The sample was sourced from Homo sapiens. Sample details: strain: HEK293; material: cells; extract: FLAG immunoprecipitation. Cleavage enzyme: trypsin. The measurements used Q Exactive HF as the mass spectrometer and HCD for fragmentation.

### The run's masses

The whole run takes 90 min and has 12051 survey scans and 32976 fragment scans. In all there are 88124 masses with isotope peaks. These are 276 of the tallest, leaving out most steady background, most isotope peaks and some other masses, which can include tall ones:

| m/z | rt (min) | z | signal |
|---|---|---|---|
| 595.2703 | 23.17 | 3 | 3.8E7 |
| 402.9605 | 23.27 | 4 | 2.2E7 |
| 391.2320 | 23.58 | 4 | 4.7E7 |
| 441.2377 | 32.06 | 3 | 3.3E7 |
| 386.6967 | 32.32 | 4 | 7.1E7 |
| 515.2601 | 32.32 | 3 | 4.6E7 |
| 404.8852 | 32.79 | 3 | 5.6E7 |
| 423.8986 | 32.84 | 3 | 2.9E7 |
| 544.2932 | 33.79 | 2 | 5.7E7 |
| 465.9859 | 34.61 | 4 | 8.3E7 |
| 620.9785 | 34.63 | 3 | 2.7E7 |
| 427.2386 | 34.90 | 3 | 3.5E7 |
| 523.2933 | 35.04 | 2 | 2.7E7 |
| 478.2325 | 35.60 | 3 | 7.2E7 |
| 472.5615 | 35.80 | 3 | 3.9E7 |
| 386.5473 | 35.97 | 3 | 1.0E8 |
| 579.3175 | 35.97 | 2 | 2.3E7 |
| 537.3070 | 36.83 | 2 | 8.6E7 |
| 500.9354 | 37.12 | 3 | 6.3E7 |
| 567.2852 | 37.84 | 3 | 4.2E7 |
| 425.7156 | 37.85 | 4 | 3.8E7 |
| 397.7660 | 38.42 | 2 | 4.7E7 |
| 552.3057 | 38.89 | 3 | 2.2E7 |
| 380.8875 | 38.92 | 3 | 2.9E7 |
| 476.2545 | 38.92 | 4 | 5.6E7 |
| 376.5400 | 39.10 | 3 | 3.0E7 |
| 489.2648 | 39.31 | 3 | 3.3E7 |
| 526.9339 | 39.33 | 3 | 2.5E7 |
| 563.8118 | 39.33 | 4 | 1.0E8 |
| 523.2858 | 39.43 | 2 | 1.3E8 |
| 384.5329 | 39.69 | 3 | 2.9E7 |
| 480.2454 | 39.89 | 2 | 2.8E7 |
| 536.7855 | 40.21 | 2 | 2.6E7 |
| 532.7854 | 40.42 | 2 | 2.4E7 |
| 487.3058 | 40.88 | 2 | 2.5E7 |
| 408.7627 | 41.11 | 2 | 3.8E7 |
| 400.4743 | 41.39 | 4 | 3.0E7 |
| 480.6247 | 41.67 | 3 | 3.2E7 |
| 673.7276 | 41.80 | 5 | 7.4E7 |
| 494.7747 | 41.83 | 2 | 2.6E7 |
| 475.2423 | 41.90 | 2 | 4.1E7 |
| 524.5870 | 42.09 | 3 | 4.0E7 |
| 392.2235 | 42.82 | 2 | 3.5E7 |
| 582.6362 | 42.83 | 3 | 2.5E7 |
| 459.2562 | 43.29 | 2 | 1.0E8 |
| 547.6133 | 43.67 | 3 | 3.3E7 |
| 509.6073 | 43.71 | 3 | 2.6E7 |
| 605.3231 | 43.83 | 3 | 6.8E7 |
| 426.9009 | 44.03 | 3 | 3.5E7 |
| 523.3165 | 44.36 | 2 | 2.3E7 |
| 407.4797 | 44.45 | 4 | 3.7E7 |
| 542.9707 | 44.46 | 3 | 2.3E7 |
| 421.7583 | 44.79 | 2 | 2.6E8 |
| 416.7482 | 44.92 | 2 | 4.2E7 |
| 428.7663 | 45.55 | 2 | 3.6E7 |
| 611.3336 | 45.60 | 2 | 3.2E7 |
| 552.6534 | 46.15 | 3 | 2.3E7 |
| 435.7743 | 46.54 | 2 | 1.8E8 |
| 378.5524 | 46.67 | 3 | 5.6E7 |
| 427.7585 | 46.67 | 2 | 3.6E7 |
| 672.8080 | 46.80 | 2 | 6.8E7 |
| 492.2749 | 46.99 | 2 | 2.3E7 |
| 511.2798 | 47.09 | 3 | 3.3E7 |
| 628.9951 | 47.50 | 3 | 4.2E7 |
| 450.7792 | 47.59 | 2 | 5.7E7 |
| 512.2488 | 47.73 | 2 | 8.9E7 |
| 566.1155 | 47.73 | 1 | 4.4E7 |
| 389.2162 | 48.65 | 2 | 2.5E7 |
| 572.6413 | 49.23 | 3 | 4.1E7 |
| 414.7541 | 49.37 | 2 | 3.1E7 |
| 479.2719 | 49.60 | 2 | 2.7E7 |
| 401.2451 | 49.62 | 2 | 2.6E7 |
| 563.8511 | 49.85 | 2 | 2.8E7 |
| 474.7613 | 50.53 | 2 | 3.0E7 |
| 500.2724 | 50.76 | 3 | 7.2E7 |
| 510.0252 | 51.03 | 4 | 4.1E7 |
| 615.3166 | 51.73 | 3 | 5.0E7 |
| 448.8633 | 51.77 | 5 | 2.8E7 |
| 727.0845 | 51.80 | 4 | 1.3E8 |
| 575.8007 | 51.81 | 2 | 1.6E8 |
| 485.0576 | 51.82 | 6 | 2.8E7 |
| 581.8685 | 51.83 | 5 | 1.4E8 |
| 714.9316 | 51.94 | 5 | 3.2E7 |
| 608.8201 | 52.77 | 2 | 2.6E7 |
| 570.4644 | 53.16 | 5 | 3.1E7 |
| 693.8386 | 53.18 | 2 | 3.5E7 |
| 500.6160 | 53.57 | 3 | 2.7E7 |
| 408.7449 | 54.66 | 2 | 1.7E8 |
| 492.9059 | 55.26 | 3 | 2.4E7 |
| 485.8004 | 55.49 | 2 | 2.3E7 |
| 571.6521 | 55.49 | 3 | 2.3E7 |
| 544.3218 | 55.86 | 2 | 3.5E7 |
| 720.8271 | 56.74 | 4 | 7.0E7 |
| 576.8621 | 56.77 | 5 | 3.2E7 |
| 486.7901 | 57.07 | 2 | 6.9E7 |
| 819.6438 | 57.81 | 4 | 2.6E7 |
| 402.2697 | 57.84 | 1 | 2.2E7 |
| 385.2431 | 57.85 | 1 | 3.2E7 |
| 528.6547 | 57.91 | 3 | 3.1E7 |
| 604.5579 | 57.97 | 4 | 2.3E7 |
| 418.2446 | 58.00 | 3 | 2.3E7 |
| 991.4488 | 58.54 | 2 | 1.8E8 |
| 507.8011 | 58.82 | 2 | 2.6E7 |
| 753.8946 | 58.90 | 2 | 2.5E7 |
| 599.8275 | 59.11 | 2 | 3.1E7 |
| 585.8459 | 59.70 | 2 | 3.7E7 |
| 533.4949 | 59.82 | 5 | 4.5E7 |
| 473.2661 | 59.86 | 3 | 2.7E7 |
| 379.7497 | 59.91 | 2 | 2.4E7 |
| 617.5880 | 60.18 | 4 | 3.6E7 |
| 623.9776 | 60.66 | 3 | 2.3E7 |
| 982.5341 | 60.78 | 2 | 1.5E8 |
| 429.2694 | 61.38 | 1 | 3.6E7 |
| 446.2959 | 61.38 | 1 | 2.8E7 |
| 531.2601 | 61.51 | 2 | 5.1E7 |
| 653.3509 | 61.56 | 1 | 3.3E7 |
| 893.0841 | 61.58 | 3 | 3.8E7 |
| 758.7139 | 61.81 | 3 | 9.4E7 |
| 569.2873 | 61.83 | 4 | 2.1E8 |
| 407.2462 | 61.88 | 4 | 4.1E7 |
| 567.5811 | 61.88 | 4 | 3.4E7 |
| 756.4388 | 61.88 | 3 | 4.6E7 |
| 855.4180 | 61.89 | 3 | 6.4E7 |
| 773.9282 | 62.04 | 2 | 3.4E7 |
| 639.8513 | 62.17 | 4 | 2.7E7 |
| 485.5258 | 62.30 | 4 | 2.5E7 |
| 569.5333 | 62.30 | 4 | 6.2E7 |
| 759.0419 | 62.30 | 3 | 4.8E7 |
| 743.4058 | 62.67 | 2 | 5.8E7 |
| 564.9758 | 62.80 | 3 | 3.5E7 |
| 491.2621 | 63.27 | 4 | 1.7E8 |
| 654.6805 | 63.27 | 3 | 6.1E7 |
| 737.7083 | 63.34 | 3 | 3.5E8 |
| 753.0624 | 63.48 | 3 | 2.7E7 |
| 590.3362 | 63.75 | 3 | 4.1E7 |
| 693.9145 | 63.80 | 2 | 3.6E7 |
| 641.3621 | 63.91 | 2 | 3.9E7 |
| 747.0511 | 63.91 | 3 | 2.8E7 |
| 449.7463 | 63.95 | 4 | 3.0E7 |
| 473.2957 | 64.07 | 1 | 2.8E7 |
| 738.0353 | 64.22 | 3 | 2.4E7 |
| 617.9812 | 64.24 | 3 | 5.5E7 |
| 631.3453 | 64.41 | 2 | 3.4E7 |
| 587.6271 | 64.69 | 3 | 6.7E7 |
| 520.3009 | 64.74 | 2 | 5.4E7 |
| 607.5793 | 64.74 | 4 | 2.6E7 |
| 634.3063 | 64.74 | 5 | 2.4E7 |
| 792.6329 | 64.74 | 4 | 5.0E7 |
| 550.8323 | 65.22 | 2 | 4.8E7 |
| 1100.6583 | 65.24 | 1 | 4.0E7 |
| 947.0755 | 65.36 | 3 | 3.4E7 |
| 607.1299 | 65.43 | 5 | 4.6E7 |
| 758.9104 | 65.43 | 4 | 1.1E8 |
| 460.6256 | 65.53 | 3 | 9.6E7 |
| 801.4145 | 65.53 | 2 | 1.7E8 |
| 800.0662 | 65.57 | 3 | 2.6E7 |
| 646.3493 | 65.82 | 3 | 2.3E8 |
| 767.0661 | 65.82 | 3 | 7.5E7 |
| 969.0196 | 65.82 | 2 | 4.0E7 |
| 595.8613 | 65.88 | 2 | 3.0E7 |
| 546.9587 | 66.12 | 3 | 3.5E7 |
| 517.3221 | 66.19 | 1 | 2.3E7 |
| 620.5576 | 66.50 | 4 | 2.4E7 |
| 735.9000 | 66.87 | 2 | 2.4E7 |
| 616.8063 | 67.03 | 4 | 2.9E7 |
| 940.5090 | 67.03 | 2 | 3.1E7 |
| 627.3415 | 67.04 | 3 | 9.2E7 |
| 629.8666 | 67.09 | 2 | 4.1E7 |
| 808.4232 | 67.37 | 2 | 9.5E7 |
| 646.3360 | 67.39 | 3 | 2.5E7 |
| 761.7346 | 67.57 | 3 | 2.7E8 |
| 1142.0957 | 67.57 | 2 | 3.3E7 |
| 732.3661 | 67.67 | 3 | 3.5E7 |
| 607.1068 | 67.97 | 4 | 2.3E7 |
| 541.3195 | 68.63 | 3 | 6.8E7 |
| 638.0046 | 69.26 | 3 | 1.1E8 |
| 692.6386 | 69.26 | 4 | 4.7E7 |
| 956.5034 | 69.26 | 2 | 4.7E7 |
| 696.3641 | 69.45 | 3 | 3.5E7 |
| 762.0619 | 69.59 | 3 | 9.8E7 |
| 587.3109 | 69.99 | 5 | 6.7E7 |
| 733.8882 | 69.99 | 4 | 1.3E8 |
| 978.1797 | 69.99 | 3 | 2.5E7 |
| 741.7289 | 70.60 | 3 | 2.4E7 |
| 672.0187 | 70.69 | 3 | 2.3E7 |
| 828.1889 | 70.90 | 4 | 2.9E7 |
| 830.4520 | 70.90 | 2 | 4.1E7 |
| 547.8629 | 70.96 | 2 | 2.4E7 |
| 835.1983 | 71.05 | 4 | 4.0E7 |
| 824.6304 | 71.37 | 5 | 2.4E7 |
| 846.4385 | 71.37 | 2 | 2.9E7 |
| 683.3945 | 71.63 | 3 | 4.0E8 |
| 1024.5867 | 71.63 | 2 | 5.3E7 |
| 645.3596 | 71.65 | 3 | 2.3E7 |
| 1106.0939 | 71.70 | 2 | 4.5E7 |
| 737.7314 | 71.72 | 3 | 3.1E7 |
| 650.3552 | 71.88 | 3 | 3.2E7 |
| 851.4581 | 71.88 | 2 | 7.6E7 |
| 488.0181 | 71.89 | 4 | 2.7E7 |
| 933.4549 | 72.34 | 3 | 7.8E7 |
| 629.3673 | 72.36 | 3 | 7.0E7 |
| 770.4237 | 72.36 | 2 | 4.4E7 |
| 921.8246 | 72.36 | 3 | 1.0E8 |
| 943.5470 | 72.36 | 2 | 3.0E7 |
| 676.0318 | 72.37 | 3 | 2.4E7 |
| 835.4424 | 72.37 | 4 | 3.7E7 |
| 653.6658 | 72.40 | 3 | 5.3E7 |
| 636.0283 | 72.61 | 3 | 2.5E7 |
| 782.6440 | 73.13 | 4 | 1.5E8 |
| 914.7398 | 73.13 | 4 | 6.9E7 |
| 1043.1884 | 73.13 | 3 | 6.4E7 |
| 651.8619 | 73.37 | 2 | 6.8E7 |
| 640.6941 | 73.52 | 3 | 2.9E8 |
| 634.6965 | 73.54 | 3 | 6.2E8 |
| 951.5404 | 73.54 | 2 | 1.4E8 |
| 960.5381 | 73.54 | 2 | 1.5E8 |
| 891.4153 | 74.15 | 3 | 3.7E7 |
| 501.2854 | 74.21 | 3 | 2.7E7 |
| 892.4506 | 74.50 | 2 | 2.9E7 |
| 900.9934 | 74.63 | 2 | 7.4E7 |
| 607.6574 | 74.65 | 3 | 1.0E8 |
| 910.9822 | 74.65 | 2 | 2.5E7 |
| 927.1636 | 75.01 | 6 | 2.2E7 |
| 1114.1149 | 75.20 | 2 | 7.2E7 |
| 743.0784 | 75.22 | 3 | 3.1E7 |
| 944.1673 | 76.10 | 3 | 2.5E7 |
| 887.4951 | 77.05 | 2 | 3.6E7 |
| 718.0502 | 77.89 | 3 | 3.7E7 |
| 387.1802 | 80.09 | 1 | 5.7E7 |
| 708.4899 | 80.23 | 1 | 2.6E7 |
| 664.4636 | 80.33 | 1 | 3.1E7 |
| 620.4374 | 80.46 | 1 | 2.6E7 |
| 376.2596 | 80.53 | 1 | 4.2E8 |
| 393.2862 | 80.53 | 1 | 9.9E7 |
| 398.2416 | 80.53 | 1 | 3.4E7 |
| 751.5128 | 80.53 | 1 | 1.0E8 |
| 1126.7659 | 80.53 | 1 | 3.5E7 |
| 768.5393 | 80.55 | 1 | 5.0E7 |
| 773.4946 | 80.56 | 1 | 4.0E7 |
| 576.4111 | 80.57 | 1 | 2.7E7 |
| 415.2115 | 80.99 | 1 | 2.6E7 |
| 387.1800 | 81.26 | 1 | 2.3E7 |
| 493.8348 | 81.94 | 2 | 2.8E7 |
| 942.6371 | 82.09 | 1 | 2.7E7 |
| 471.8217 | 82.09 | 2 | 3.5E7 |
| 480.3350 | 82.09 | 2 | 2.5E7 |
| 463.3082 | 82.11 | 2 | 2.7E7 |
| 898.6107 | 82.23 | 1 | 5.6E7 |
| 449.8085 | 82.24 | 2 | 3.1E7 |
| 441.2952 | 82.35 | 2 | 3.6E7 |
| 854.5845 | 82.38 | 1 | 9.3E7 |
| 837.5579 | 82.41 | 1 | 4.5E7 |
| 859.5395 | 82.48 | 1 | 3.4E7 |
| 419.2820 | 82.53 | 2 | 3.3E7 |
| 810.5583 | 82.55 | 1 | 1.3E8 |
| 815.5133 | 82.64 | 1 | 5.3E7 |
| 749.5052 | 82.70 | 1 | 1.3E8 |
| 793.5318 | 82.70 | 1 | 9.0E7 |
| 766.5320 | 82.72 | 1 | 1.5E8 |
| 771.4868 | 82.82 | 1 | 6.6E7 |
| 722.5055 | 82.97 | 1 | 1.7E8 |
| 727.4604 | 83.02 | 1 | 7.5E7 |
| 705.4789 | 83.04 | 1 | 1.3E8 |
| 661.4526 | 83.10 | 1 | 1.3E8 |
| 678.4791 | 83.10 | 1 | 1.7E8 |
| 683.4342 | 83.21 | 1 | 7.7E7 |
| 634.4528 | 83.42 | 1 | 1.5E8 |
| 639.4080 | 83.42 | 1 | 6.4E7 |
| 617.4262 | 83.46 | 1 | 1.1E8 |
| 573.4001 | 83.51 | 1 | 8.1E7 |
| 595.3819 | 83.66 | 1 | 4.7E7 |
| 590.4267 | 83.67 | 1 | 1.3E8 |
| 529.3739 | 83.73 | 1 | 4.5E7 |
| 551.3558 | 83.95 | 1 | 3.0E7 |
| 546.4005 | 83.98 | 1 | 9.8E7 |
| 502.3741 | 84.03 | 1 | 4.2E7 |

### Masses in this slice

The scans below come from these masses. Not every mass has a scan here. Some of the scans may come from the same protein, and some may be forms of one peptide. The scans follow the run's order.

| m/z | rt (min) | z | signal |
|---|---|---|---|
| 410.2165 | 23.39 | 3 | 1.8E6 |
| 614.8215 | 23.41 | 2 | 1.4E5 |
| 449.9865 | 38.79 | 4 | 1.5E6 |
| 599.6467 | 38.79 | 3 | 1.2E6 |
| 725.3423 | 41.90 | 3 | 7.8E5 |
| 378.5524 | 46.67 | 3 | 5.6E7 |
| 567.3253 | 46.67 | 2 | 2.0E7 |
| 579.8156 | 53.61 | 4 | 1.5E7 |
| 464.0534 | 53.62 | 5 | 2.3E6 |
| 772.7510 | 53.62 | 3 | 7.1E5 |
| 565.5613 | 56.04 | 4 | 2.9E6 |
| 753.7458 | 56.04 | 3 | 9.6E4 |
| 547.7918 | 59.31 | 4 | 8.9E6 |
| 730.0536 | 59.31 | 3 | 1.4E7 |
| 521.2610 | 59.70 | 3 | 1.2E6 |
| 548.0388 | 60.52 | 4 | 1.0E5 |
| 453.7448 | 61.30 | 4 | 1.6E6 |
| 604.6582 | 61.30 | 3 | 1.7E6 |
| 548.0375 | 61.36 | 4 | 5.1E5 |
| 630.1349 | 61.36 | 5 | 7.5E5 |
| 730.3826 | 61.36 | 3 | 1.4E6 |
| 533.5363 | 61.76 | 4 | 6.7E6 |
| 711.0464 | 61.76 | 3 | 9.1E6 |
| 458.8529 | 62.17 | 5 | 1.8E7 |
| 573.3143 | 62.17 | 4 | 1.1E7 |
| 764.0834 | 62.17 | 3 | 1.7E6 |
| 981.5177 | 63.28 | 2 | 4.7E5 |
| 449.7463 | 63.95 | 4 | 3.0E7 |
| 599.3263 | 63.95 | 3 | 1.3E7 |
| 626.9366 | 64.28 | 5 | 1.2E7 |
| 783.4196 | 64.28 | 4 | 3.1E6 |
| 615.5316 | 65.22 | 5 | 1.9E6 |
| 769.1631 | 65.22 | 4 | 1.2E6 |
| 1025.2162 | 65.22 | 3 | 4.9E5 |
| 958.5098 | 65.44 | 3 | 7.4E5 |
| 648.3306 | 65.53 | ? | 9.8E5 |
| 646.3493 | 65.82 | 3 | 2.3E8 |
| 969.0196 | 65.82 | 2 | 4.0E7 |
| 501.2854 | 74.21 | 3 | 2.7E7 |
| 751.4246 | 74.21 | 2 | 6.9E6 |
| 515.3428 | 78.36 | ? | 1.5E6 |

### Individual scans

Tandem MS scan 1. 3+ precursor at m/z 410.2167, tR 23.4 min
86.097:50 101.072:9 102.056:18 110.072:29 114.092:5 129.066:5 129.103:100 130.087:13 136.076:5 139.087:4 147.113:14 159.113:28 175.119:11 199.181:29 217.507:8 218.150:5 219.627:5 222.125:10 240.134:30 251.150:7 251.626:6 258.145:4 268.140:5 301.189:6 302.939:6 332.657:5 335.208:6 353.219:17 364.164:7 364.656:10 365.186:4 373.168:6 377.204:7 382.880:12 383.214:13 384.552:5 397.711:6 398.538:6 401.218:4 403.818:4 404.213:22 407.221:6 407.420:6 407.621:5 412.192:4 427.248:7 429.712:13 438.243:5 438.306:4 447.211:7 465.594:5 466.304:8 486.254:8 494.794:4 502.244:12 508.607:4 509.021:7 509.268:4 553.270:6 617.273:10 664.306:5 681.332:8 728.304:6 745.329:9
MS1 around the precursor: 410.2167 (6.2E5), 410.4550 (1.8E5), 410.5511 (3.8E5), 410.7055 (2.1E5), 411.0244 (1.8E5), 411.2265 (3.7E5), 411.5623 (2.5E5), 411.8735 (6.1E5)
Peptide: EKLIQDHM(ox)AK
Confidence: 0.99
Ion assignments:
y1 147.11
y2 218.15
y3 365.19
y4 502.24
y4^2 251.63
y5 617.27
y6 745.33
y6^2 373.17
y7^2 429.71
y8^2 486.25
b2 258.15
y1-H2O 129.10
y1-NH3 130.09
y3-CH4SO 301.19
y4-CH4SO^2 219.63
y5-CH4SO 553.27
y6-CH4SO 681.33
y6-NH3 728.30
y6-H2O^2 364.16
y6-NH3^2 364.66
y7-CH4SO^2 397.71
b2-H2O 240.13
b3-H2O 353.22
b4-H2O 466.30
a1 102.06
p-H2O^3 404.21
imm L/I 86.10
imm Q 101.07
imm H 110.07

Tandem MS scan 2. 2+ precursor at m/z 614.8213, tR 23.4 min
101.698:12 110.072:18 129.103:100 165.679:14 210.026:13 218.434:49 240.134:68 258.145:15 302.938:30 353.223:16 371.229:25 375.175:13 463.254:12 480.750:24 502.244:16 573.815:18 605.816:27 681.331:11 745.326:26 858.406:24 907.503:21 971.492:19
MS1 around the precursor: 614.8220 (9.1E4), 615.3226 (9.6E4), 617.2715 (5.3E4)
The same neutral mass as scan 1, in a different charge state and at about the same time. Recurring here: scan 1's b2, y4 and y6.
Peptide: EKLIQDHM(ox)AK
Confidence: 0.90
Ion assignments:
y4 502.24
y6 745.33
y7 858.41
y8 971.49
b2 258.15
b3 371.23
y1-H2O 129.10
y6-CH4SO 681.33
b2-H2O 240.13
b3-H2O 353.22
p-H2O^2 605.82
imm H 110.07

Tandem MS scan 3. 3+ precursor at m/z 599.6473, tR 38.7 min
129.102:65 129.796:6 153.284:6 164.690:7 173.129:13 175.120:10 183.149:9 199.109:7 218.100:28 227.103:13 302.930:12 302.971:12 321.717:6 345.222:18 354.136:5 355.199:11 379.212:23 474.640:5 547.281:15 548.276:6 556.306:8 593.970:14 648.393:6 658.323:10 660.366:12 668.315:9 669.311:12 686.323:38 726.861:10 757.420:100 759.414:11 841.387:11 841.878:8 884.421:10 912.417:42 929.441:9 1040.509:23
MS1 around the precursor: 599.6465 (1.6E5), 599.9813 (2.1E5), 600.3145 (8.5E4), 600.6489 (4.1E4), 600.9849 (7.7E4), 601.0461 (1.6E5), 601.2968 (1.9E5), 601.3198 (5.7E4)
Peptide: REGQAGSPEKPLSDLGR
Confidence: 0.90
Ion assignments:
y1 175.12
y3 345.22
y5 547.28
y6 660.37
y7 757.42
y7^2 379.21
y10^2 556.31
b7 686.32
b9 912.42
b10 1040.51
b14^2 726.86
b7-H2O 668.32
a7 658.32
a9 884.42
p-NH3^3 593.97
internal-PE-CO 199.11
internal-PE 227.10
internal-PEK 355.20

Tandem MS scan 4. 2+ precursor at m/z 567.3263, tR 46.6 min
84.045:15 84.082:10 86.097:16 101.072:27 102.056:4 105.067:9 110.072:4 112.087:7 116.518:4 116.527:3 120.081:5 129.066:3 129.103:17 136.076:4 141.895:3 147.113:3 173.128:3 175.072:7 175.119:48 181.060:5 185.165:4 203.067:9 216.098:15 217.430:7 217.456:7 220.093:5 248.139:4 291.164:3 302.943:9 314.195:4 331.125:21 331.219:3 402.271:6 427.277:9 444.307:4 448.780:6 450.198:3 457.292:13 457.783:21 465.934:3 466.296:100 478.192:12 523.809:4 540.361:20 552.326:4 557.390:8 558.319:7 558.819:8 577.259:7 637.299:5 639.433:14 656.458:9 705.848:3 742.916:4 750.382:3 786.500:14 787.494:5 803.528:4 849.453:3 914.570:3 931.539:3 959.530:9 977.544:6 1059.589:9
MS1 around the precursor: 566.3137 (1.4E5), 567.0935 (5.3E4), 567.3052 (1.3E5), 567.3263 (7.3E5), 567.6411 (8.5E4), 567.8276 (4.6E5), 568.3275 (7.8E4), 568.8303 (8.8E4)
Peptide: SDQFVIIRR
Confidence: 0.99
Ion assignments:
y1 175.12
y2 331.22
y3 444.31
y4 557.39
y5 656.46
y6 803.53
y6^2 402.27
y7^2 466.30
y8^2 523.81
b2 203.07
b3 331.13
b4 478.19
b5 577.26
b8 959.53
y2-NH3 314.20
y3-NH3 427.28
y4-NH3 540.36
y5-NH3 639.43
y6-NH3 786.50
y7-NH3^2 457.78
a2 175.07
a4 450.20
a8 931.54
p-H2O^2 558.32
p-NH3^2 558.82
imm Q-NH3 84.05
imm L/I 86.10
imm Q 101.07
imm R-NH3 112.09
imm F 120.08
Probably mixed in: SQAPEKPLVISQMGSK [z=3] - y1 147.11, b2 216.10, y6 637.30, y7 750.38, y8 849.45, y10 1059.59

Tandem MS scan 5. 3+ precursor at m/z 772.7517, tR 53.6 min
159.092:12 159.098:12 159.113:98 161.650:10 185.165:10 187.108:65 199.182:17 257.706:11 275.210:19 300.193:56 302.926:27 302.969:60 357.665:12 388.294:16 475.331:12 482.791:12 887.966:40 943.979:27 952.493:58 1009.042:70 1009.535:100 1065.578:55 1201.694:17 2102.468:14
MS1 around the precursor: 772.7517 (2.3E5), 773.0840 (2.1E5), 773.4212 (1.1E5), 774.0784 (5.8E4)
Peptide: SVILEC(cam)LYHQNDKQISIKK
Confidence: 0.90
Ion assignments:
y2 275.21
y3 388.29
y4 475.33
y10 1201.69
y14^2 887.97
y15^2 952.49
y16^2 1009.04
y17^2 1065.58
b2 187.11
b3 300.19
y15-NH3^2 943.98
a2 159.11
y16^2 13C 1009.54

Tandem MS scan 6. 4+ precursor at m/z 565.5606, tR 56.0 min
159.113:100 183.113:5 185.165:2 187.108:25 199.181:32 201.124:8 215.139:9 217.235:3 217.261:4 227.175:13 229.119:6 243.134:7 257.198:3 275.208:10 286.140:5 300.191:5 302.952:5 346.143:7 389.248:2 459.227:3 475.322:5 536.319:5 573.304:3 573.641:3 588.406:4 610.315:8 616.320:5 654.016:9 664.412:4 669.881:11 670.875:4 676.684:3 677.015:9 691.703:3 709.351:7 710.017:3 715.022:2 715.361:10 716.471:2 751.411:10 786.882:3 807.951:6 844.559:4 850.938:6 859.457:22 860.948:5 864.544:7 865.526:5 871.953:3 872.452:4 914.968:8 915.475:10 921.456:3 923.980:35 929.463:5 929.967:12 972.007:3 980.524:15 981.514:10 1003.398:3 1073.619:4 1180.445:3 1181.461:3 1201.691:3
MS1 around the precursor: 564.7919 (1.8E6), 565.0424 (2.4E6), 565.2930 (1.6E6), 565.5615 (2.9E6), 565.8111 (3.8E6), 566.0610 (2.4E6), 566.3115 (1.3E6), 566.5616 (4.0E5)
Compared with scan 5, the neutral mass is about 57.02 Da lighter. The peaks in common include that scan's b2, b3, y2, y4 and y10. Shifted by that mass, divided by the ion's charge: that scan's y14^2 to 859.46, y15^2 to 923.98, y16^2 to 980.52.
Peptide: SVILECLYHQNDKQISIKK
Confidence: 0.99
Ion assignments:
y2 275.21
y4 475.32
y4^3 159.11
y5 588.41
y6 716.47
y7 844.56
y9 1073.62
y10 1201.69
y11^2 669.88
y12^2 751.41
y13^2 807.95
y14^2 859.46
y14^3 573.30
y15^2 923.98
y15^3 616.32
y16^2 980.52
y16^3 654.02
y17^3 691.70
b2 187.11
b3 300.19
y2-H2O 257.20
y14-NH3^2 850.94
y15-H2O^2 914.97
y15-NH3^2 915.48
y16-NH3^2 972.01
internal-IS-H2O 183.11
internal-IL-CO 199.18
internal-IS 201.12
internal-LE-CO 215.14
internal-IL 227.18
internal-LE 243.13
internal-LEC 346.14
internal-ILEC 459.23
y14^3 13C 573.64

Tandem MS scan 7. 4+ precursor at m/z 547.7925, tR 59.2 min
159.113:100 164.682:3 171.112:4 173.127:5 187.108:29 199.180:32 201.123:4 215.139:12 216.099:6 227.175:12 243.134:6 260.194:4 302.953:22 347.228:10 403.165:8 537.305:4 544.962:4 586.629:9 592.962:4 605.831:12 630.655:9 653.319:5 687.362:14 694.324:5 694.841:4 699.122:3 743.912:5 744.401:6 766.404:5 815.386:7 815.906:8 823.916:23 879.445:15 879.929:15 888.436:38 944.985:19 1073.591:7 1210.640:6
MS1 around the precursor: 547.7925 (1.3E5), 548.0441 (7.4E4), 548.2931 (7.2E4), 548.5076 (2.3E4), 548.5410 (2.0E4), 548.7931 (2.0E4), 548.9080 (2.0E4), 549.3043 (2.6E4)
Compared with scan 6, this peptide measures about 71.07 Da lighter. Shared peaks include scan 6's b2. Moved by the same mass, divided by the ion's charge: that scan's y14^2 to 823.92 (y13^2 here), y15^2 to 888.44 (y14^2 here), y16^2 to 944.99 (y15^2 here).
Peptide: SVILEC(cam)LYHQNDKQISIK
Confidence: 0.99
Ion assignments:
y2 260.19
y3 347.23
y9 1073.59
y9^2 537.31
y10 1210.64
y10^2 605.83
y11^2 687.36
y12^2 743.91
y13^2 823.92
y14^2 888.44
y15^2 944.99
b2 187.11
y14-H2O^2 879.45
y14-NH3^2 879.93
a2 159.11
internal-IS-CO 173.13
internal-IL-CO 199.18
internal-IS 201.12
internal-LE-CO 215.14
internal-IL 227.18
internal-LE 243.13
internal-LEC(cam) 403.17

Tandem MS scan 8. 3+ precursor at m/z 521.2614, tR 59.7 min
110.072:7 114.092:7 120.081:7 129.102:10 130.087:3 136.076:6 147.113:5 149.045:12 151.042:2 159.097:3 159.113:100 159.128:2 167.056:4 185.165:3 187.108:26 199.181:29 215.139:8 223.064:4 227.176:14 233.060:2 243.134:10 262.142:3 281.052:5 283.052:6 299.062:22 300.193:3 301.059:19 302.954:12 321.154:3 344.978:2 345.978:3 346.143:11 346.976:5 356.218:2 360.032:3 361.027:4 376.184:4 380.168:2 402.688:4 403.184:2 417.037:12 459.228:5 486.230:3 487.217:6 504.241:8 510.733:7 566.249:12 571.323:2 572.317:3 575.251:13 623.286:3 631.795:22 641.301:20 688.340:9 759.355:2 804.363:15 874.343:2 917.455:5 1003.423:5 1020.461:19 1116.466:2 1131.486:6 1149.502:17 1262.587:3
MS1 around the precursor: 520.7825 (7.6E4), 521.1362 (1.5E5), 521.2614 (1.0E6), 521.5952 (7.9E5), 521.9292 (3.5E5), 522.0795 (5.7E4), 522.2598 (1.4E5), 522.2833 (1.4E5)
Compared with scan 7, the neutral mass is about 626.38 Da lighter. Recurring here: that scan's b2. Shifted by that mass, divided by the ion's charge: that scan's y13^2 to 510.73 (y8^2 here), y14^2 to 575.25 (y9^2 here), y15^2 to 631.80 (y10^2 here).
Peptide: SVILECLYHQNDK
Confidence: 0.99
Ion assignments:
y1 147.11
y2 262.14
y3 376.18
y4 504.24
y5 641.30
y5^2 321.15
y6 804.36
y6^2 402.69
y7 917.46
y7^2 459.23
y8 1020.46
y8^2 510.73
y9 1149.50
y9^2 575.25
y10 1262.59
y10^2 631.80
y11^2 688.34
b2 187.11
b3 300.19
y1-H2O 129.10
y1-NH3 130.09
y4-H2O 486.23
y4-NH3 487.22
y5-H2O 623.29
y8-NH3 1003.42
y9-H2O 1131.49
y9-H2O^2 566.25
a2 159.11
internal-IL-CO 199.18
internal-LE-CO 215.14
internal-IL 227.18
internal-EC 233.06
internal-LE 243.13
internal-LEC 346.14
internal-ILE 356.22
internal-HQN 380.17
imm H 110.07
imm Y 136.08

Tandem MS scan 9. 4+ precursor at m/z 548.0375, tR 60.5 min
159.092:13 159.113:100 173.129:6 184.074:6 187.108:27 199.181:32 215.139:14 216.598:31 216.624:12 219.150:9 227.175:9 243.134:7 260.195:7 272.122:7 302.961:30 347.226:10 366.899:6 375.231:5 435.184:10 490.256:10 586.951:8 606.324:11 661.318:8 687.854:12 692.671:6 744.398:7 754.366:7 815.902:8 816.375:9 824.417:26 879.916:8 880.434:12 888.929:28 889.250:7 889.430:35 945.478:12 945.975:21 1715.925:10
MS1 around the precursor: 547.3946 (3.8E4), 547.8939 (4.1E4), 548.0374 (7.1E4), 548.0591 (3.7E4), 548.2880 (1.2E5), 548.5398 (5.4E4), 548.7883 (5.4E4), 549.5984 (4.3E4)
Peptide: SVILEC(cam)LYHQN(deam)DKQISIK
Confidence: 0.45
Also possible: SVILEC(cam)LYHQ(deam)NDKQISIK (0.25); SVILEC(cam)LYHQNDKQ(deam)ISIK (0.25)
Ion assignments under the best match:
y2 260.20
y3 347.23
y10^2 606.32
y11^2 687.85
y12^2 744.40
y13^2 824.42
y14^2 888.93
y15^2 945.48
b2 187.11
y13-NH3^2 815.90
y14-H2O^2 879.92
y14-NH3^2 880.43
a2 159.11
internal-IL-CO 199.18
internal-LE-CO 215.14
internal-IL 227.18
internal-LE 243.13
y14^2 13C 889.43
y15^2 13C 945.98

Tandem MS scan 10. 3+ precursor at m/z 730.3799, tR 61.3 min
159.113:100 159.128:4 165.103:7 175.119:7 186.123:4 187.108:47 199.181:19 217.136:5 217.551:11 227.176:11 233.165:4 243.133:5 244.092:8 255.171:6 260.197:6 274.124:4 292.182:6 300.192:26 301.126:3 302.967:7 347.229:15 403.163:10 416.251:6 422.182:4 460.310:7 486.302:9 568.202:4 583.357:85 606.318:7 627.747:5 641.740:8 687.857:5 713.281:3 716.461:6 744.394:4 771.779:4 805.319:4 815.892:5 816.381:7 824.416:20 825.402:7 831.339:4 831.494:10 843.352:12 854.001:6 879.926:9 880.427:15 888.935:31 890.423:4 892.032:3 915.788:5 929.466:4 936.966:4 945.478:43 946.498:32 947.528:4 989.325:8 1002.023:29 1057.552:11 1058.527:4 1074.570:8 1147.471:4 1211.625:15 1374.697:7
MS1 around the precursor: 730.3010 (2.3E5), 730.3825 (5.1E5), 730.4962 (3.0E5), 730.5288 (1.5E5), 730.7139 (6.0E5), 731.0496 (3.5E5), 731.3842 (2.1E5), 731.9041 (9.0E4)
Relative to scan 7, the neutral mass is about 0.98 Da heavier. Shared peaks include scan 7's b2, y2 and y3. Shifted by that mass, divided by the ion's charge: that scan's y9 to 1074.57, y10 to 1211.63, y10^2 to 606.32, y11^2 to 687.86, y12^2 to 744.39.
Peptide: SVILEC(cam)LYHQN(deam)DKQISIK
Confidence: 0.85
Also possible: SVILEC(cam)LYHQ(deam)NDKQISIK (0.10)
Ion assignments under the best match:
y2 260.20
y3 347.23
y4 460.31
y6 716.46
y7 831.49
y7^2 416.25
y9 1074.57
y10 1211.63
y10^2 606.32
y11 1374.70
y11^2 687.86
y12^2 744.39
y13^2 824.42
y14^2 888.94
y15^2 945.48
y16^2 1002.02
b2 187.11
b3 300.19
y9-NH3 1057.55
y13-NH3^2 815.89
y14-H2O^2 879.93
y14-NH3^2 880.43
y15-NH3^2 936.97
a2 159.11
internal-IL-CO 199.18
internal-IL 227.18
internal-LE 243.13
internal-QN(deam) 244.09
internal-C(cam)L 274.12
internal-LEC(cam) 403.16

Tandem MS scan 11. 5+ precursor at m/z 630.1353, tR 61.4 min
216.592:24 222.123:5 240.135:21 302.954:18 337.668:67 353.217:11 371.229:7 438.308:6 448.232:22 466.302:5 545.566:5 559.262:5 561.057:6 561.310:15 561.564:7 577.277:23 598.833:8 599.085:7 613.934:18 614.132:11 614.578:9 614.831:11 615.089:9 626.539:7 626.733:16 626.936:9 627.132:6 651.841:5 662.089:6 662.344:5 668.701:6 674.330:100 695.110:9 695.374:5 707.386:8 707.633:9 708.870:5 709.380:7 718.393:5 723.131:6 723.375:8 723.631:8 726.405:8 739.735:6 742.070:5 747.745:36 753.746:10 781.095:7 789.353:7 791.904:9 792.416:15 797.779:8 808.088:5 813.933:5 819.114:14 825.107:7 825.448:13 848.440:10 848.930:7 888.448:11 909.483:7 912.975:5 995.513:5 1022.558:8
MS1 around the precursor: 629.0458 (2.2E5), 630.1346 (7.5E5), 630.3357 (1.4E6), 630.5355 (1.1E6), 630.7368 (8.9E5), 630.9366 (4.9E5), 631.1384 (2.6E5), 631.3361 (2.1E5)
Peptide: EKLIQDHM(ox)AKLQLNLRPVDVDPEC(cam)LR
Confidence: 0.90
Ion assignments:
y3 448.23
y4 577.28
y5 674.33
y5^2 337.67
y6 789.35
y13^2 791.90
y14^2 848.44
y22^3 888.45
b3 371.23
b19^3 753.75
b21^3 825.11
y4-H2O 559.26
b2-H2O 240.14
b3-H2O 353.22
b4-H2O 466.30
b6-H2O 709.38
p-H2O^5 626.54
p-NH3^5 626.73
p-NH3^5 13C 626.94
p-NH3^5 13C2 627.13
b21^3 13C 825.45

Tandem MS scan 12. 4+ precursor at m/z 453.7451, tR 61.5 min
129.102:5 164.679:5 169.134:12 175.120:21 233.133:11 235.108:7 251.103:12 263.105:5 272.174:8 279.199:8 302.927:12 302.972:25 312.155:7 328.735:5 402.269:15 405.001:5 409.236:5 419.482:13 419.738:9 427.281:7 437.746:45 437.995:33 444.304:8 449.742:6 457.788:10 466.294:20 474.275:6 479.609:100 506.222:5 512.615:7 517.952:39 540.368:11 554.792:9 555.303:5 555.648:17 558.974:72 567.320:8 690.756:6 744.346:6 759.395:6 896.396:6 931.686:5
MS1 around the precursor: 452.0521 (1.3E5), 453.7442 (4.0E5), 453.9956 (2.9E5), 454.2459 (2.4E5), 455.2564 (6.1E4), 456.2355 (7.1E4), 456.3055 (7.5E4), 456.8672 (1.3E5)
Compared with scan 4, the neutral mass is about 678.31 Da heavier. The peaks in common include that scan's y1, y3, y6^2 and y7^2.
Peptide: M(ox)LDFRSDQFVIIRR
Confidence: 0.99
Ion assignments:
y1 175.12
y3 444.30
y4^2 279.20
y5^2 328.74
y6^2 402.27
y7^2 466.29
y9^2 567.32
y11^3 479.61
y12^3 517.95
y13^3 555.65
y3-NH3 427.28
y4-NH3 540.37
y7-NH3^2 457.79
b3-CH4SO 312.16
a2 233.13
p-CH4SO^4 437.75
internal-DF-CO 235.11
internal-DF 263.11
p-CH4SO^4 13C 438.00

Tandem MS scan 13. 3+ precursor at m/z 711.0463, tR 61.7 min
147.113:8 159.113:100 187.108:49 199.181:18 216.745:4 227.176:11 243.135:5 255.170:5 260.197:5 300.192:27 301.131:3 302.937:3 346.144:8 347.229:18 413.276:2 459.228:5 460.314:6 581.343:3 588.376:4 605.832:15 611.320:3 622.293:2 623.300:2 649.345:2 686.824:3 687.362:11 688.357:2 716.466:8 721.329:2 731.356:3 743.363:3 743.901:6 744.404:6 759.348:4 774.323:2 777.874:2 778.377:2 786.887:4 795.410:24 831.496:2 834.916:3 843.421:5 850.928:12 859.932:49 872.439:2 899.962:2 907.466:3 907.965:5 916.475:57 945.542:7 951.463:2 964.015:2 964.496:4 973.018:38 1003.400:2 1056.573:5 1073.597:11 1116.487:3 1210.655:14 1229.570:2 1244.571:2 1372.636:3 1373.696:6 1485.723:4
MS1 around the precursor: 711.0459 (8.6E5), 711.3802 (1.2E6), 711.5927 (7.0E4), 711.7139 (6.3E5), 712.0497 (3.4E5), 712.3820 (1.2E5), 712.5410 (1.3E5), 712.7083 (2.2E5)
Relative to scan 7, the neutral mass is about 57.02 Da lighter. Shared peaks include scan 7's b2, y2, y3, y9, y10, y10^2, y11^2 and y12^2. Shifted by that mass, divided by the ion's charge: that scan's y13^2 to 795.41, y14^2 to 859.93, y15^2 to 916.48.
Peptide: SVILECLYHQNDKQISIK
Confidence: 0.99
Ion assignments:
y1 147.11
y2 260.20
y3 347.23
y4 460.31
y5 588.38
y6 716.47
y7 831.50
y8 945.54
y9 1073.60
y10 1210.66
y10^2 605.83
y11^2 687.36
y12^2 743.90
y13^2 795.41
y14^2 859.93
y15^2 916.48
y15^3 611.32
y16^2 973.02
b2 187.11
b3 300.19
b4 413.28
y9-NH3 1056.57
y14-H2O^2 850.93
y15-H2O^2 907.47
y15-NH3^2 907.97
y16-H2O^2 964.02
y16-NH3^2 964.50
a2 159.11
internal-IL-CO 199.18
internal-IL 227.18
internal-LE 243.14
internal-YH 301.13
internal-LEC 346.14
internal-ILEC 459.23
y12^2 13C 744.40

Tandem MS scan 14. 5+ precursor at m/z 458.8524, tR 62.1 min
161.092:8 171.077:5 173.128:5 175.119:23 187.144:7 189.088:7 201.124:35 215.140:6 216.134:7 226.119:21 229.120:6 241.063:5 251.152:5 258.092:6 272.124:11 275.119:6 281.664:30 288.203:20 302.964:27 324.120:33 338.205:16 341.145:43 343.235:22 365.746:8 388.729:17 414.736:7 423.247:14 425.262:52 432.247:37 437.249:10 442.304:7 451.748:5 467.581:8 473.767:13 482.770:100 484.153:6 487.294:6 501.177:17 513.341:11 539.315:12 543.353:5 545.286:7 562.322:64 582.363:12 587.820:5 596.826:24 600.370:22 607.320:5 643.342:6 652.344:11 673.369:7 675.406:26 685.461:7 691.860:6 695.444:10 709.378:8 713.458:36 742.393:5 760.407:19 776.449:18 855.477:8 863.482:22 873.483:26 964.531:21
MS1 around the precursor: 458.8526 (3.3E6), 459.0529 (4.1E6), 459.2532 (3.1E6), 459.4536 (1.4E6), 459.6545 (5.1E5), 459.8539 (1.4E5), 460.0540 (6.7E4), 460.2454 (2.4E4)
Peptide: LSKLTGIC(cam)PQDITSTLHHLR
Confidence: 0.99
Ion assignments:
y1 175.12
y2 288.20
y3 425.26
y4 562.32
y4^2 281.66
y5 675.41
y5^2 338.21
y6 776.45
y6^2 388.73
y7 863.48
y7^2 432.25
y8 964.53
y8^2 482.77
y9^2 539.32
y10^2 596.83
y12^2 709.38
b2 201.12
b4 442.30
b5 543.35
b6 600.37
b7 713.46
b8 873.48
b8^2 437.25
b11^2 607.32
y7-H2O^2 423.25
y8-H2O^2 473.77
y10-H2O^2 587.82
y11-NH3^2 652.34
b6-H2O 582.36
b7-H2O 695.44
b8-H2O 855.48
a2 173.13
a7 685.46
internal-TS-CO 161.09
internal-TS-H2O 171.08
internal-LT-CO 187.14
internal-TS 189.09
internal-LT 215.14
internal-SK 216.13
internal-PQ 226.12
internal-DI 229.12
internal-LH 251.15
internal-C(cam)P 258.09
internal-PQD 341.15
internal-KLT 343.24
internal-C(cam)PQD 501.18

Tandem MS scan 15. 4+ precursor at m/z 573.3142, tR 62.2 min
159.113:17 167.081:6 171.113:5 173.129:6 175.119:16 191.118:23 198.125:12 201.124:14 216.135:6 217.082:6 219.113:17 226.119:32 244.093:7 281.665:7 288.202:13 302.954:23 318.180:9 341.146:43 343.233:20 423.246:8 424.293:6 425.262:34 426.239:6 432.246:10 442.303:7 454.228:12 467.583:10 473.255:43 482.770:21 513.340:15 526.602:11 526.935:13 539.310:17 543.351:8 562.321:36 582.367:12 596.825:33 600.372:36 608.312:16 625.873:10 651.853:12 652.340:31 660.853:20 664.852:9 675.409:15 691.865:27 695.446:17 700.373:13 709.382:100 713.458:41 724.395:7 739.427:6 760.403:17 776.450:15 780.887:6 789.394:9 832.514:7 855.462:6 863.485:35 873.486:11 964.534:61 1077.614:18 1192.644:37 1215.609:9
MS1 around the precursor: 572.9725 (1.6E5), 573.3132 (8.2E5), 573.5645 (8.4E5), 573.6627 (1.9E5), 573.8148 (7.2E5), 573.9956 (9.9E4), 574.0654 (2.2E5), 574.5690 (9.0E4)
Same neutral mass as scan 14, at another charge and at about the same time. Shared peaks include that scan's y6, y7, y7^2, y8, y8^2, y9^2, y10^2 and y12^2.
Peptide: LSKLTGIC(cam)PQDITSTLHHLR
Confidence: 0.99
Ion assignments:
y1 175.12
y2 288.20
y3 425.26
y4 562.32
y4^2 281.67
y5 675.41
y6 776.45
y7 863.49
y7^2 432.25
y8 964.53
y8^2 482.77
y9 1077.61
y9^2 539.31
y10 1192.64
y10^2 596.83
y11^2 660.85
y12^2 709.38
y12^3 473.26
y13^2 789.39
y13^3 526.60
b2 201.12
b4 442.30
b5 543.35
b6 600.37
b7 713.46
b8 873.49
y11-H2O^2 651.85
y11-NH3^2 652.34
y12-H2O^2 700.37
y13-NH3^2 780.89
b4-H2O 424.29
b6-H2O 582.37
b7-H2O 695.45
a2 173.13
internal-GI 171.11
internal-PQ-CO 198.13
internal-SK 216.14
internal-PQ 226.12
internal-QD 244.09
internal-PQD 341.15
internal-KLT 343.23
internal-PQDI 454.23
y13^3 13C 526.94

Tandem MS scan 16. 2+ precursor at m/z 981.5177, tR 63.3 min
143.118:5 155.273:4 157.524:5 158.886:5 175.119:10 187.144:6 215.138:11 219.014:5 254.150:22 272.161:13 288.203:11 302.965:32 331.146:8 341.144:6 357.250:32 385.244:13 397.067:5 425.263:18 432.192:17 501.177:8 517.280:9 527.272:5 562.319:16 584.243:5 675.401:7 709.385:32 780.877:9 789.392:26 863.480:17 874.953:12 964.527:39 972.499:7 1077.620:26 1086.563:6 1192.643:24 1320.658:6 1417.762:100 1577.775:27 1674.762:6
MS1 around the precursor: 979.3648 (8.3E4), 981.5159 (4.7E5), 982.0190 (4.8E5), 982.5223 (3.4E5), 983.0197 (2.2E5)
Relative to scan 14, this peptide measures about 328.20 Da lighter. The peaks in common include scan 14's y1, y2, y3, y4, y5, y7, y8 and y12^2. Shifted by that mass: scan 14's b6 to 272.16 (b3 here), b7 to 385.24 (b4 here).
Peptide: LTGIC(cam)PQDITSTLHHLR
Confidence: 0.99
Ion assignments:
y1 175.12
y2 288.20
y3 425.26
y4 562.32
y5 675.40
y7 863.48
y8 964.53
y9 1077.62
y10 1192.64
y12 1417.76
y12^2 709.39
y13 1577.78
y13^2 789.39
b2 215.14
b3 272.16
b4 385.24
y13-NH3^2 780.88
b3-H2O 254.15
b5-H2O 527.27
a2 187.14
a4 357.25
p-H2O^2 972.50
internal-GIC(cam) 331.15
internal-PQD 341.14
internal-TGIC(cam) 432.19
internal-C(cam)PQD 501.18

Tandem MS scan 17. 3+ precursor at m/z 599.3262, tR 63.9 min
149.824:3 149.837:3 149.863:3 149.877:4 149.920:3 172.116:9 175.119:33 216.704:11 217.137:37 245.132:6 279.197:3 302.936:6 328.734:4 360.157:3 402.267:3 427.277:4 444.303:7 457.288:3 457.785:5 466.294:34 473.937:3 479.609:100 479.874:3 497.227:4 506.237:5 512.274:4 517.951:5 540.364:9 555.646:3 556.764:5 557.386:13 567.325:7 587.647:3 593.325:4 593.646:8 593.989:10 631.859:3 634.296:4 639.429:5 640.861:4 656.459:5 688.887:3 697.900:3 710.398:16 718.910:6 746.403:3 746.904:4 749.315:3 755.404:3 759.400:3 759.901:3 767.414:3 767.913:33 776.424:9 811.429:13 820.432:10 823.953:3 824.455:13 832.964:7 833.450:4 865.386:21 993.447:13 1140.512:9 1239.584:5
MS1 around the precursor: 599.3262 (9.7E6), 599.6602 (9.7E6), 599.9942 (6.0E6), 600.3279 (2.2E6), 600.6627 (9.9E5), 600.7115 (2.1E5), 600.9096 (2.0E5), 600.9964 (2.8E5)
Against scan 12, the neutral mass is about 15.99 Da lighter. Shared peaks include that scan's y4^2, y5^2, y6^2, y7^2, y9^2, y11^3, y12^3 and y13^3.
Peptide: MLDFRSDQFVIIRR
Confidence: 0.99
Ion assignments:
y1 175.12
y3 444.30
y4 557.39
y4^2 279.20
y5 656.46
y5^2 328.73
y6^2 402.27
y7^2 466.29
y9^2 567.33
y11^2 718.91
y11^3 479.61
y12^2 776.42
y12^3 517.95
y13^2 832.96
y13^3 555.65
b2 245.13
b3 360.16
b7 865.39
b8 993.45
b8^2 497.23
b9 1140.51
b10 1239.58
b13^2 811.43
y3-NH3 427.28
y4-NH3 540.36
y5-NH3 639.43
y7-NH3^2 457.79
y11-NH3^2 710.40
y12-H2O^2 767.41
y12-NH3^2 767.91
y13-H2O^2 823.95
y13-NH3^2 824.46
a2 217.14
p-H2O^3 593.33
p-NH3^3 593.65
internal-DFRS 506.24

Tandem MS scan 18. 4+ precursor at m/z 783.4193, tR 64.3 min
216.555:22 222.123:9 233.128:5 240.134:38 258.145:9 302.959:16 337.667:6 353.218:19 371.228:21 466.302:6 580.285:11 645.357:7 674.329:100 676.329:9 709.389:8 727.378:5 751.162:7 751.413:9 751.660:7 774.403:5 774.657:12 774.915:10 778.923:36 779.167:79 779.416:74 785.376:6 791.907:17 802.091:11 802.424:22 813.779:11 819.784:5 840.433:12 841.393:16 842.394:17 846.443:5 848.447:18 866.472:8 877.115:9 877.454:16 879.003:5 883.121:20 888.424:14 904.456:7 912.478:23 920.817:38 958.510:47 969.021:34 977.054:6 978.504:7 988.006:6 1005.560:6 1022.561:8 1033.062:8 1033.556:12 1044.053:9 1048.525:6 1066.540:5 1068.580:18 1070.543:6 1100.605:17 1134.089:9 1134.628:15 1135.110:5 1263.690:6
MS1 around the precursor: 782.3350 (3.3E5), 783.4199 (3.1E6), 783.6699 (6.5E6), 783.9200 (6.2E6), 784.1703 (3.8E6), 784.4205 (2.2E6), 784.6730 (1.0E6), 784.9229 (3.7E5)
Against scan 11, the neutral mass is about 15.99 Da lighter. The peaks in common include scan 11's b3, y5, y5^2, y13^2 and y14^2. Moved by the same mass, divided by the ion's charge: scan 11's b21^3 to 819.78, y22^3 to 883.12.
Peptide: EKLIQDHMAKLQLNLRPVDVDPEC(cam)LR
Confidence: 0.99
Ion assignments:
y5 674.33
y5^2 337.67
y7 888.42
y13^2 791.91
y14^2 848.45
y15^2 912.48
y16^2 969.02
y17^2 1033.06
y18^2 1068.58
y20^3 802.09
y21^3 840.43
y22^3 883.12
y23^3 920.82
y24^3 958.51
y25^4 751.16
b2 258.15
b3 371.23
b9 1066.54
b21^3 819.78
b2-H2O 240.13
b3-H2O 353.22
b4-H2O 466.30
b6-H2O 709.39
b7-H2O 846.44
b9-H2O 1048.53
b11-H2O^2 645.36
p-H2O^4 778.92
p-NH3^4 779.17
y25^4 13C 751.41
y25^4 13C2 751.66
p-NH3^4 13C 779.42
y20^3 13C 802.42
y17^2 13C 1033.56

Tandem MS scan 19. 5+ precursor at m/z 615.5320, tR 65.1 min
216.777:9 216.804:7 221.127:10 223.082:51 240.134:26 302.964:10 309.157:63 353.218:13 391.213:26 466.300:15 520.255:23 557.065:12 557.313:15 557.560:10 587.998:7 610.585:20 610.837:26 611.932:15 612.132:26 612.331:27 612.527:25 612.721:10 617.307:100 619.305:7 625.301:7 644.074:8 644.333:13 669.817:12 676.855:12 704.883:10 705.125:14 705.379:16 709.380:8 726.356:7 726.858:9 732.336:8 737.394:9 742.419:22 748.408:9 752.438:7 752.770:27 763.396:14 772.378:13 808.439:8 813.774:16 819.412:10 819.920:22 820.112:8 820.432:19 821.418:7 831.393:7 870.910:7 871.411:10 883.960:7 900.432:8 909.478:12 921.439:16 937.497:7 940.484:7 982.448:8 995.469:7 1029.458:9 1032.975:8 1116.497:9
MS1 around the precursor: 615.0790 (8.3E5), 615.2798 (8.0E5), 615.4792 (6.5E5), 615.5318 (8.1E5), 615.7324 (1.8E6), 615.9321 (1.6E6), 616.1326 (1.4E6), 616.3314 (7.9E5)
Relative to scan 18, the neutral mass is about 57.02 Da lighter. Moved by the same mass, divided by the ion's charge: that scan's y5 to 617.31, y5^2 to 309.16, y7 to 831.39, y13^2 to 763.40, y14^2 to 819.92.
Peptide: EKLIQDHMAKLQLNLRPVDVDPECLR
Confidence: 0.90
Ion assignments:
y3 391.21
y4 520.26
y5 617.31
y5^2 309.16
y6 732.34
y7 831.39
y13^2 763.40
y14^2 819.92
y15^2 883.96
y19^3 737.39
y21^3 821.42
b19^3 748.41
b2-H2O 240.13
b3-H2O 353.22
b4-H2O 466.30
b6-H2O 709.38
p-H2O^5 611.93
p-NH3^5 612.13
p-NH3^5 13C 612.33
p-NH3^5 13C2 612.53

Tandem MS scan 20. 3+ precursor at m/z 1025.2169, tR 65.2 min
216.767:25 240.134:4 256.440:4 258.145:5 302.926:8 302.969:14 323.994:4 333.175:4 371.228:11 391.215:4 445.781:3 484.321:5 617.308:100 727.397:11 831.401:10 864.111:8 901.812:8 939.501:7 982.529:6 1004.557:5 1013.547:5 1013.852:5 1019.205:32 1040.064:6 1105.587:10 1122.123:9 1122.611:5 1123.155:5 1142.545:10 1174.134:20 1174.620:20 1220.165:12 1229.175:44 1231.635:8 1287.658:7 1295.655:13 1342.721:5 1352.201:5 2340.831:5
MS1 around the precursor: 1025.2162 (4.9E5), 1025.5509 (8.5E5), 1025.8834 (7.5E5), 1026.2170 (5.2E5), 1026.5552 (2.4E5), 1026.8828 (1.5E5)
The same neutral mass as scan 19, at another charge and at about the same time. The peaks in common include scan 19's y3, y5 and y7.
Peptide: EKLIQDHMAKLQLNLRPVDVDPECLR
Confidence: 0.90
Ion assignments:
y3 391.22
y5 617.31
y7 831.40
y10 1142.55
y17^2 1004.56
y18^2 1040.06
y19^2 1105.59
y20^2 1174.13
y21^2 1231.64
y22^2 1295.66
y23^2 1352.20
y23^3 901.81
y24^3 939.50
b2 258.15
b3 371.23
b4 484.32
b6 727.40
b19^2 1122.12
b21^2 1229.18
b2-H2O 240.13
b21-H2O^2 1220.17
p-H2O^3 1019.21

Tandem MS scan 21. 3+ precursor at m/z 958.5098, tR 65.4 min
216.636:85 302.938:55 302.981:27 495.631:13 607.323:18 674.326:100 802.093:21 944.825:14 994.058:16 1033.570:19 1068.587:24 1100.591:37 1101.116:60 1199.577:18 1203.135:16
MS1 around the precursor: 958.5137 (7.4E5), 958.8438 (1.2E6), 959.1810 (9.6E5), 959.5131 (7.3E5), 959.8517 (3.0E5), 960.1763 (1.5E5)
Peptide: LIQDHMAKLQLNLRPVDVDPEC(cam)LR
Confidence: 0.60
Ion assignments:
y5 674.33
y10 1199.58
y18^2 1068.59
b5 607.32
b19^2 1100.59
b9-NH3 1033.57

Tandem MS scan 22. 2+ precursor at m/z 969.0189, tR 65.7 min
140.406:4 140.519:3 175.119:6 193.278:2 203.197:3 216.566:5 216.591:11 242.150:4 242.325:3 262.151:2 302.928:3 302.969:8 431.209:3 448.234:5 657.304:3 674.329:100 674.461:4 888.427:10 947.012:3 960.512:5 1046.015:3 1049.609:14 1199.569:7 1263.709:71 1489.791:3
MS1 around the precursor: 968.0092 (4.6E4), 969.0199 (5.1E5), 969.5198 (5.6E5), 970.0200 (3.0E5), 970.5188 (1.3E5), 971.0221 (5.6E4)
Peptide: LQLNLRPVDVDPEC(cam)LR
Confidence: 0.90
Ion assignments:
y1 175.12
y3 448.23
y5 674.33
y7 888.43
y10 1199.57
b2 242.15
b9 1049.61
b11 1263.71
b13 1489.79
y3-NH3 431.21
y5-NH3 657.30
p-NH3^2 960.51

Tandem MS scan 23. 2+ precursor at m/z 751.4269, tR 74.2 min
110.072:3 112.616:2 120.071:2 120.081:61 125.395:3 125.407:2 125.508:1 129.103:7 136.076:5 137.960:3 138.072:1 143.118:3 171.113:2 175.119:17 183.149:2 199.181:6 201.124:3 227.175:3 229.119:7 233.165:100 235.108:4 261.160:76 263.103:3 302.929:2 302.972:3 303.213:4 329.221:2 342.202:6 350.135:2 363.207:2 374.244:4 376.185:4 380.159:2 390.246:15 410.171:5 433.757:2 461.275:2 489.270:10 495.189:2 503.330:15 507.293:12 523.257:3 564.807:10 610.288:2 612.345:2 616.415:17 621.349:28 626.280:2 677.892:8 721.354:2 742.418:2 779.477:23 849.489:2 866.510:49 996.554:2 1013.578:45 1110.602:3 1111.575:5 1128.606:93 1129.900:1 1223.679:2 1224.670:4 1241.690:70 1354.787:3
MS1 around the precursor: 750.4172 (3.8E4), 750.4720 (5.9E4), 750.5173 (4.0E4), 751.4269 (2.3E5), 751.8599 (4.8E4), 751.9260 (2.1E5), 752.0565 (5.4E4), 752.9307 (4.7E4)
Peptide: FLIDFSYLLSKR
Confidence: 0.99
Ion assignments:
y1 175.12
y2 303.21
y3 390.25
y4 503.33
y5 616.42
y6 779.48
y7 866.51
y7^2 433.76
y8 1013.58
y8^2 507.29
y9 1128.61
y9^2 564.81
y10 1241.69
y10^2 621.35
y11^2 677.89
b2 261.16
b3 374.24
b4 489.27
y7-NH3 849.49
y8-NH3 996.55
y9-H2O 1110.60
y9-NH3 1111.58
y10-H2O 1223.68
y10-NH3 1224.67
y10-H2O^2 612.35
a2 233.17
a4 461.28
p-H2O^2 742.42
internal-LI-CO 199.18
internal-LS 201.12
internal-LI 227.18
internal-ID 229.12
internal-FS 235.11
internal-DF 263.10
internal-LSK 329.22
internal-LID 342.20
internal-DFS 350.14
internal-IDF 376.19
imm F 120.08
imm Y 136.08

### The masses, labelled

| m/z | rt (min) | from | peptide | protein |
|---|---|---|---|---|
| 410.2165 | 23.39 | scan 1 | EKLIQDHM(ox)AK | KAT6A |
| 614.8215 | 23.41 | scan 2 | EKLIQDHM(ox)AK | KAT6A |
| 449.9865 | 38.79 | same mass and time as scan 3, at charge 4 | REGQAGSPEKPLSDLGR | KAT6A (or a close relative) |
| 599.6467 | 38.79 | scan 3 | REGQAGSPEKPLSDLGR | KAT6A (or a close relative) |
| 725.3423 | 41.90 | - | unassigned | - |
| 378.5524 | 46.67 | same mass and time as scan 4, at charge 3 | SDQFVIIRR | KAT6A |
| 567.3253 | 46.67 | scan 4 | SDQFVIIRR | KAT6A |
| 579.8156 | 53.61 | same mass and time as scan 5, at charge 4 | SVILEC(cam)LYHQNDKQISIKK | KAT6A |
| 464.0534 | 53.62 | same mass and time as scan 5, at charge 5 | SVILEC(cam)LYHQNDKQISIKK | KAT6A |
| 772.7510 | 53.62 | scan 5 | SVILEC(cam)LYHQNDKQISIKK | KAT6A |
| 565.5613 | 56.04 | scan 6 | SVILECLYHQNDKQISIKK | KAT6A |
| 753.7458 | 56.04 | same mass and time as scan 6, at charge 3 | SVILECLYHQNDKQISIKK | KAT6A |
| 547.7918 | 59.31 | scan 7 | SVILEC(cam)LYHQNDKQISIK | KAT6A |
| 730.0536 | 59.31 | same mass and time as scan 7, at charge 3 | SVILEC(cam)LYHQNDKQISIK | KAT6A |
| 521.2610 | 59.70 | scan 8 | SVILECLYHQNDK | KAT6A |
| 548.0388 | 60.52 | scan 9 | SVILEC(cam)LYHQN(deam)DKQISIK (site uncertain) | KAT6A |
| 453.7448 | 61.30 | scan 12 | M(ox)LDFRSDQFVIIRR | KAT6A |
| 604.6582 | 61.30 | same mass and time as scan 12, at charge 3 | M(ox)LDFRSDQFVIIRR | KAT6A |
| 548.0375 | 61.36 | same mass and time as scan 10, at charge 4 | SVILEC(cam)LYHQN(deam)DKQISIK (site uncertain) | KAT6A |
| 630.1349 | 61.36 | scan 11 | EKLIQDHM(ox)AKLQLNLRPVDVDPEC(cam)LR | KAT6A |
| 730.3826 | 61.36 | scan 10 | SVILEC(cam)LYHQN(deam)DKQISIK (site uncertain) | KAT6A |
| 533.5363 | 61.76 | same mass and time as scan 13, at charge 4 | SVILECLYHQNDKQISIK | KAT6A |
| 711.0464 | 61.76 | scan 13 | SVILECLYHQNDKQISIK | KAT6A |
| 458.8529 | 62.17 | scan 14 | LSKLTGIC(cam)PQDITSTLHHLR | KAT6A |
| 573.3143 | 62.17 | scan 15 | LSKLTGIC(cam)PQDITSTLHHLR | KAT6A |
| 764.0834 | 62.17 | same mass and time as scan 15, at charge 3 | LSKLTGIC(cam)PQDITSTLHHLR | KAT6A |
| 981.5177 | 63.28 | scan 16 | LTGIC(cam)PQDITSTLHHLR | KAT6A |
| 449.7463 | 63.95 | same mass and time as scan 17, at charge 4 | MLDFRSDQFVIIRR | KAT6A |
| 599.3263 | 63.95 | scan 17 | MLDFRSDQFVIIRR | KAT6A |
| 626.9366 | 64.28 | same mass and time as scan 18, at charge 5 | EKLIQDHMAKLQLNLRPVDVDPEC(cam)LR | KAT6A |
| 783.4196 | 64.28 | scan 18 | EKLIQDHMAKLQLNLRPVDVDPEC(cam)LR | KAT6A |
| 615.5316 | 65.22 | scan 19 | EKLIQDHMAKLQLNLRPVDVDPECLR | KAT6A |
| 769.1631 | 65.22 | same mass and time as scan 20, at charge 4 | EKLIQDHMAKLQLNLRPVDVDPECLR | KAT6A |
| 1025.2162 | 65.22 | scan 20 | EKLIQDHMAKLQLNLRPVDVDPECLR | KAT6A |
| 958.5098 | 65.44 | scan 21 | LIQDHMAKLQLNLRPVDVDPEC(cam)LR (uncertain) | KAT6A, if the peptide is right |
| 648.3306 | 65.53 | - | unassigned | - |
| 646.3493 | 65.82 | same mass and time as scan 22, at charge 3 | LQLNLRPVDVDPEC(cam)LR | KAT6A |
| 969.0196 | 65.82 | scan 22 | LQLNLRPVDVDPEC(cam)LR | KAT6A |
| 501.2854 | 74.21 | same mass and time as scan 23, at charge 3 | FLIDFSYLLSKR | KAT6A |
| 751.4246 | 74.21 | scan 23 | FLIDFSYLLSKR | KAT6A |
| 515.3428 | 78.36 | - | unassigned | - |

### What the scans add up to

- Scans 1, 2, 3, 4, 5, 6, 7, 8, 9, 10, 11, 12, 13, 14, 15, 16, 17, 18, 19, 20, 22 and 23: 12 peptides of Histone acetyltransferase KAT6A (KAT6A, Q92794). These scans cover residues 661-688 and 697-775 of its 2004 residues. 1 of the peptides could also come from a close relative. Scan 21 may belong here too.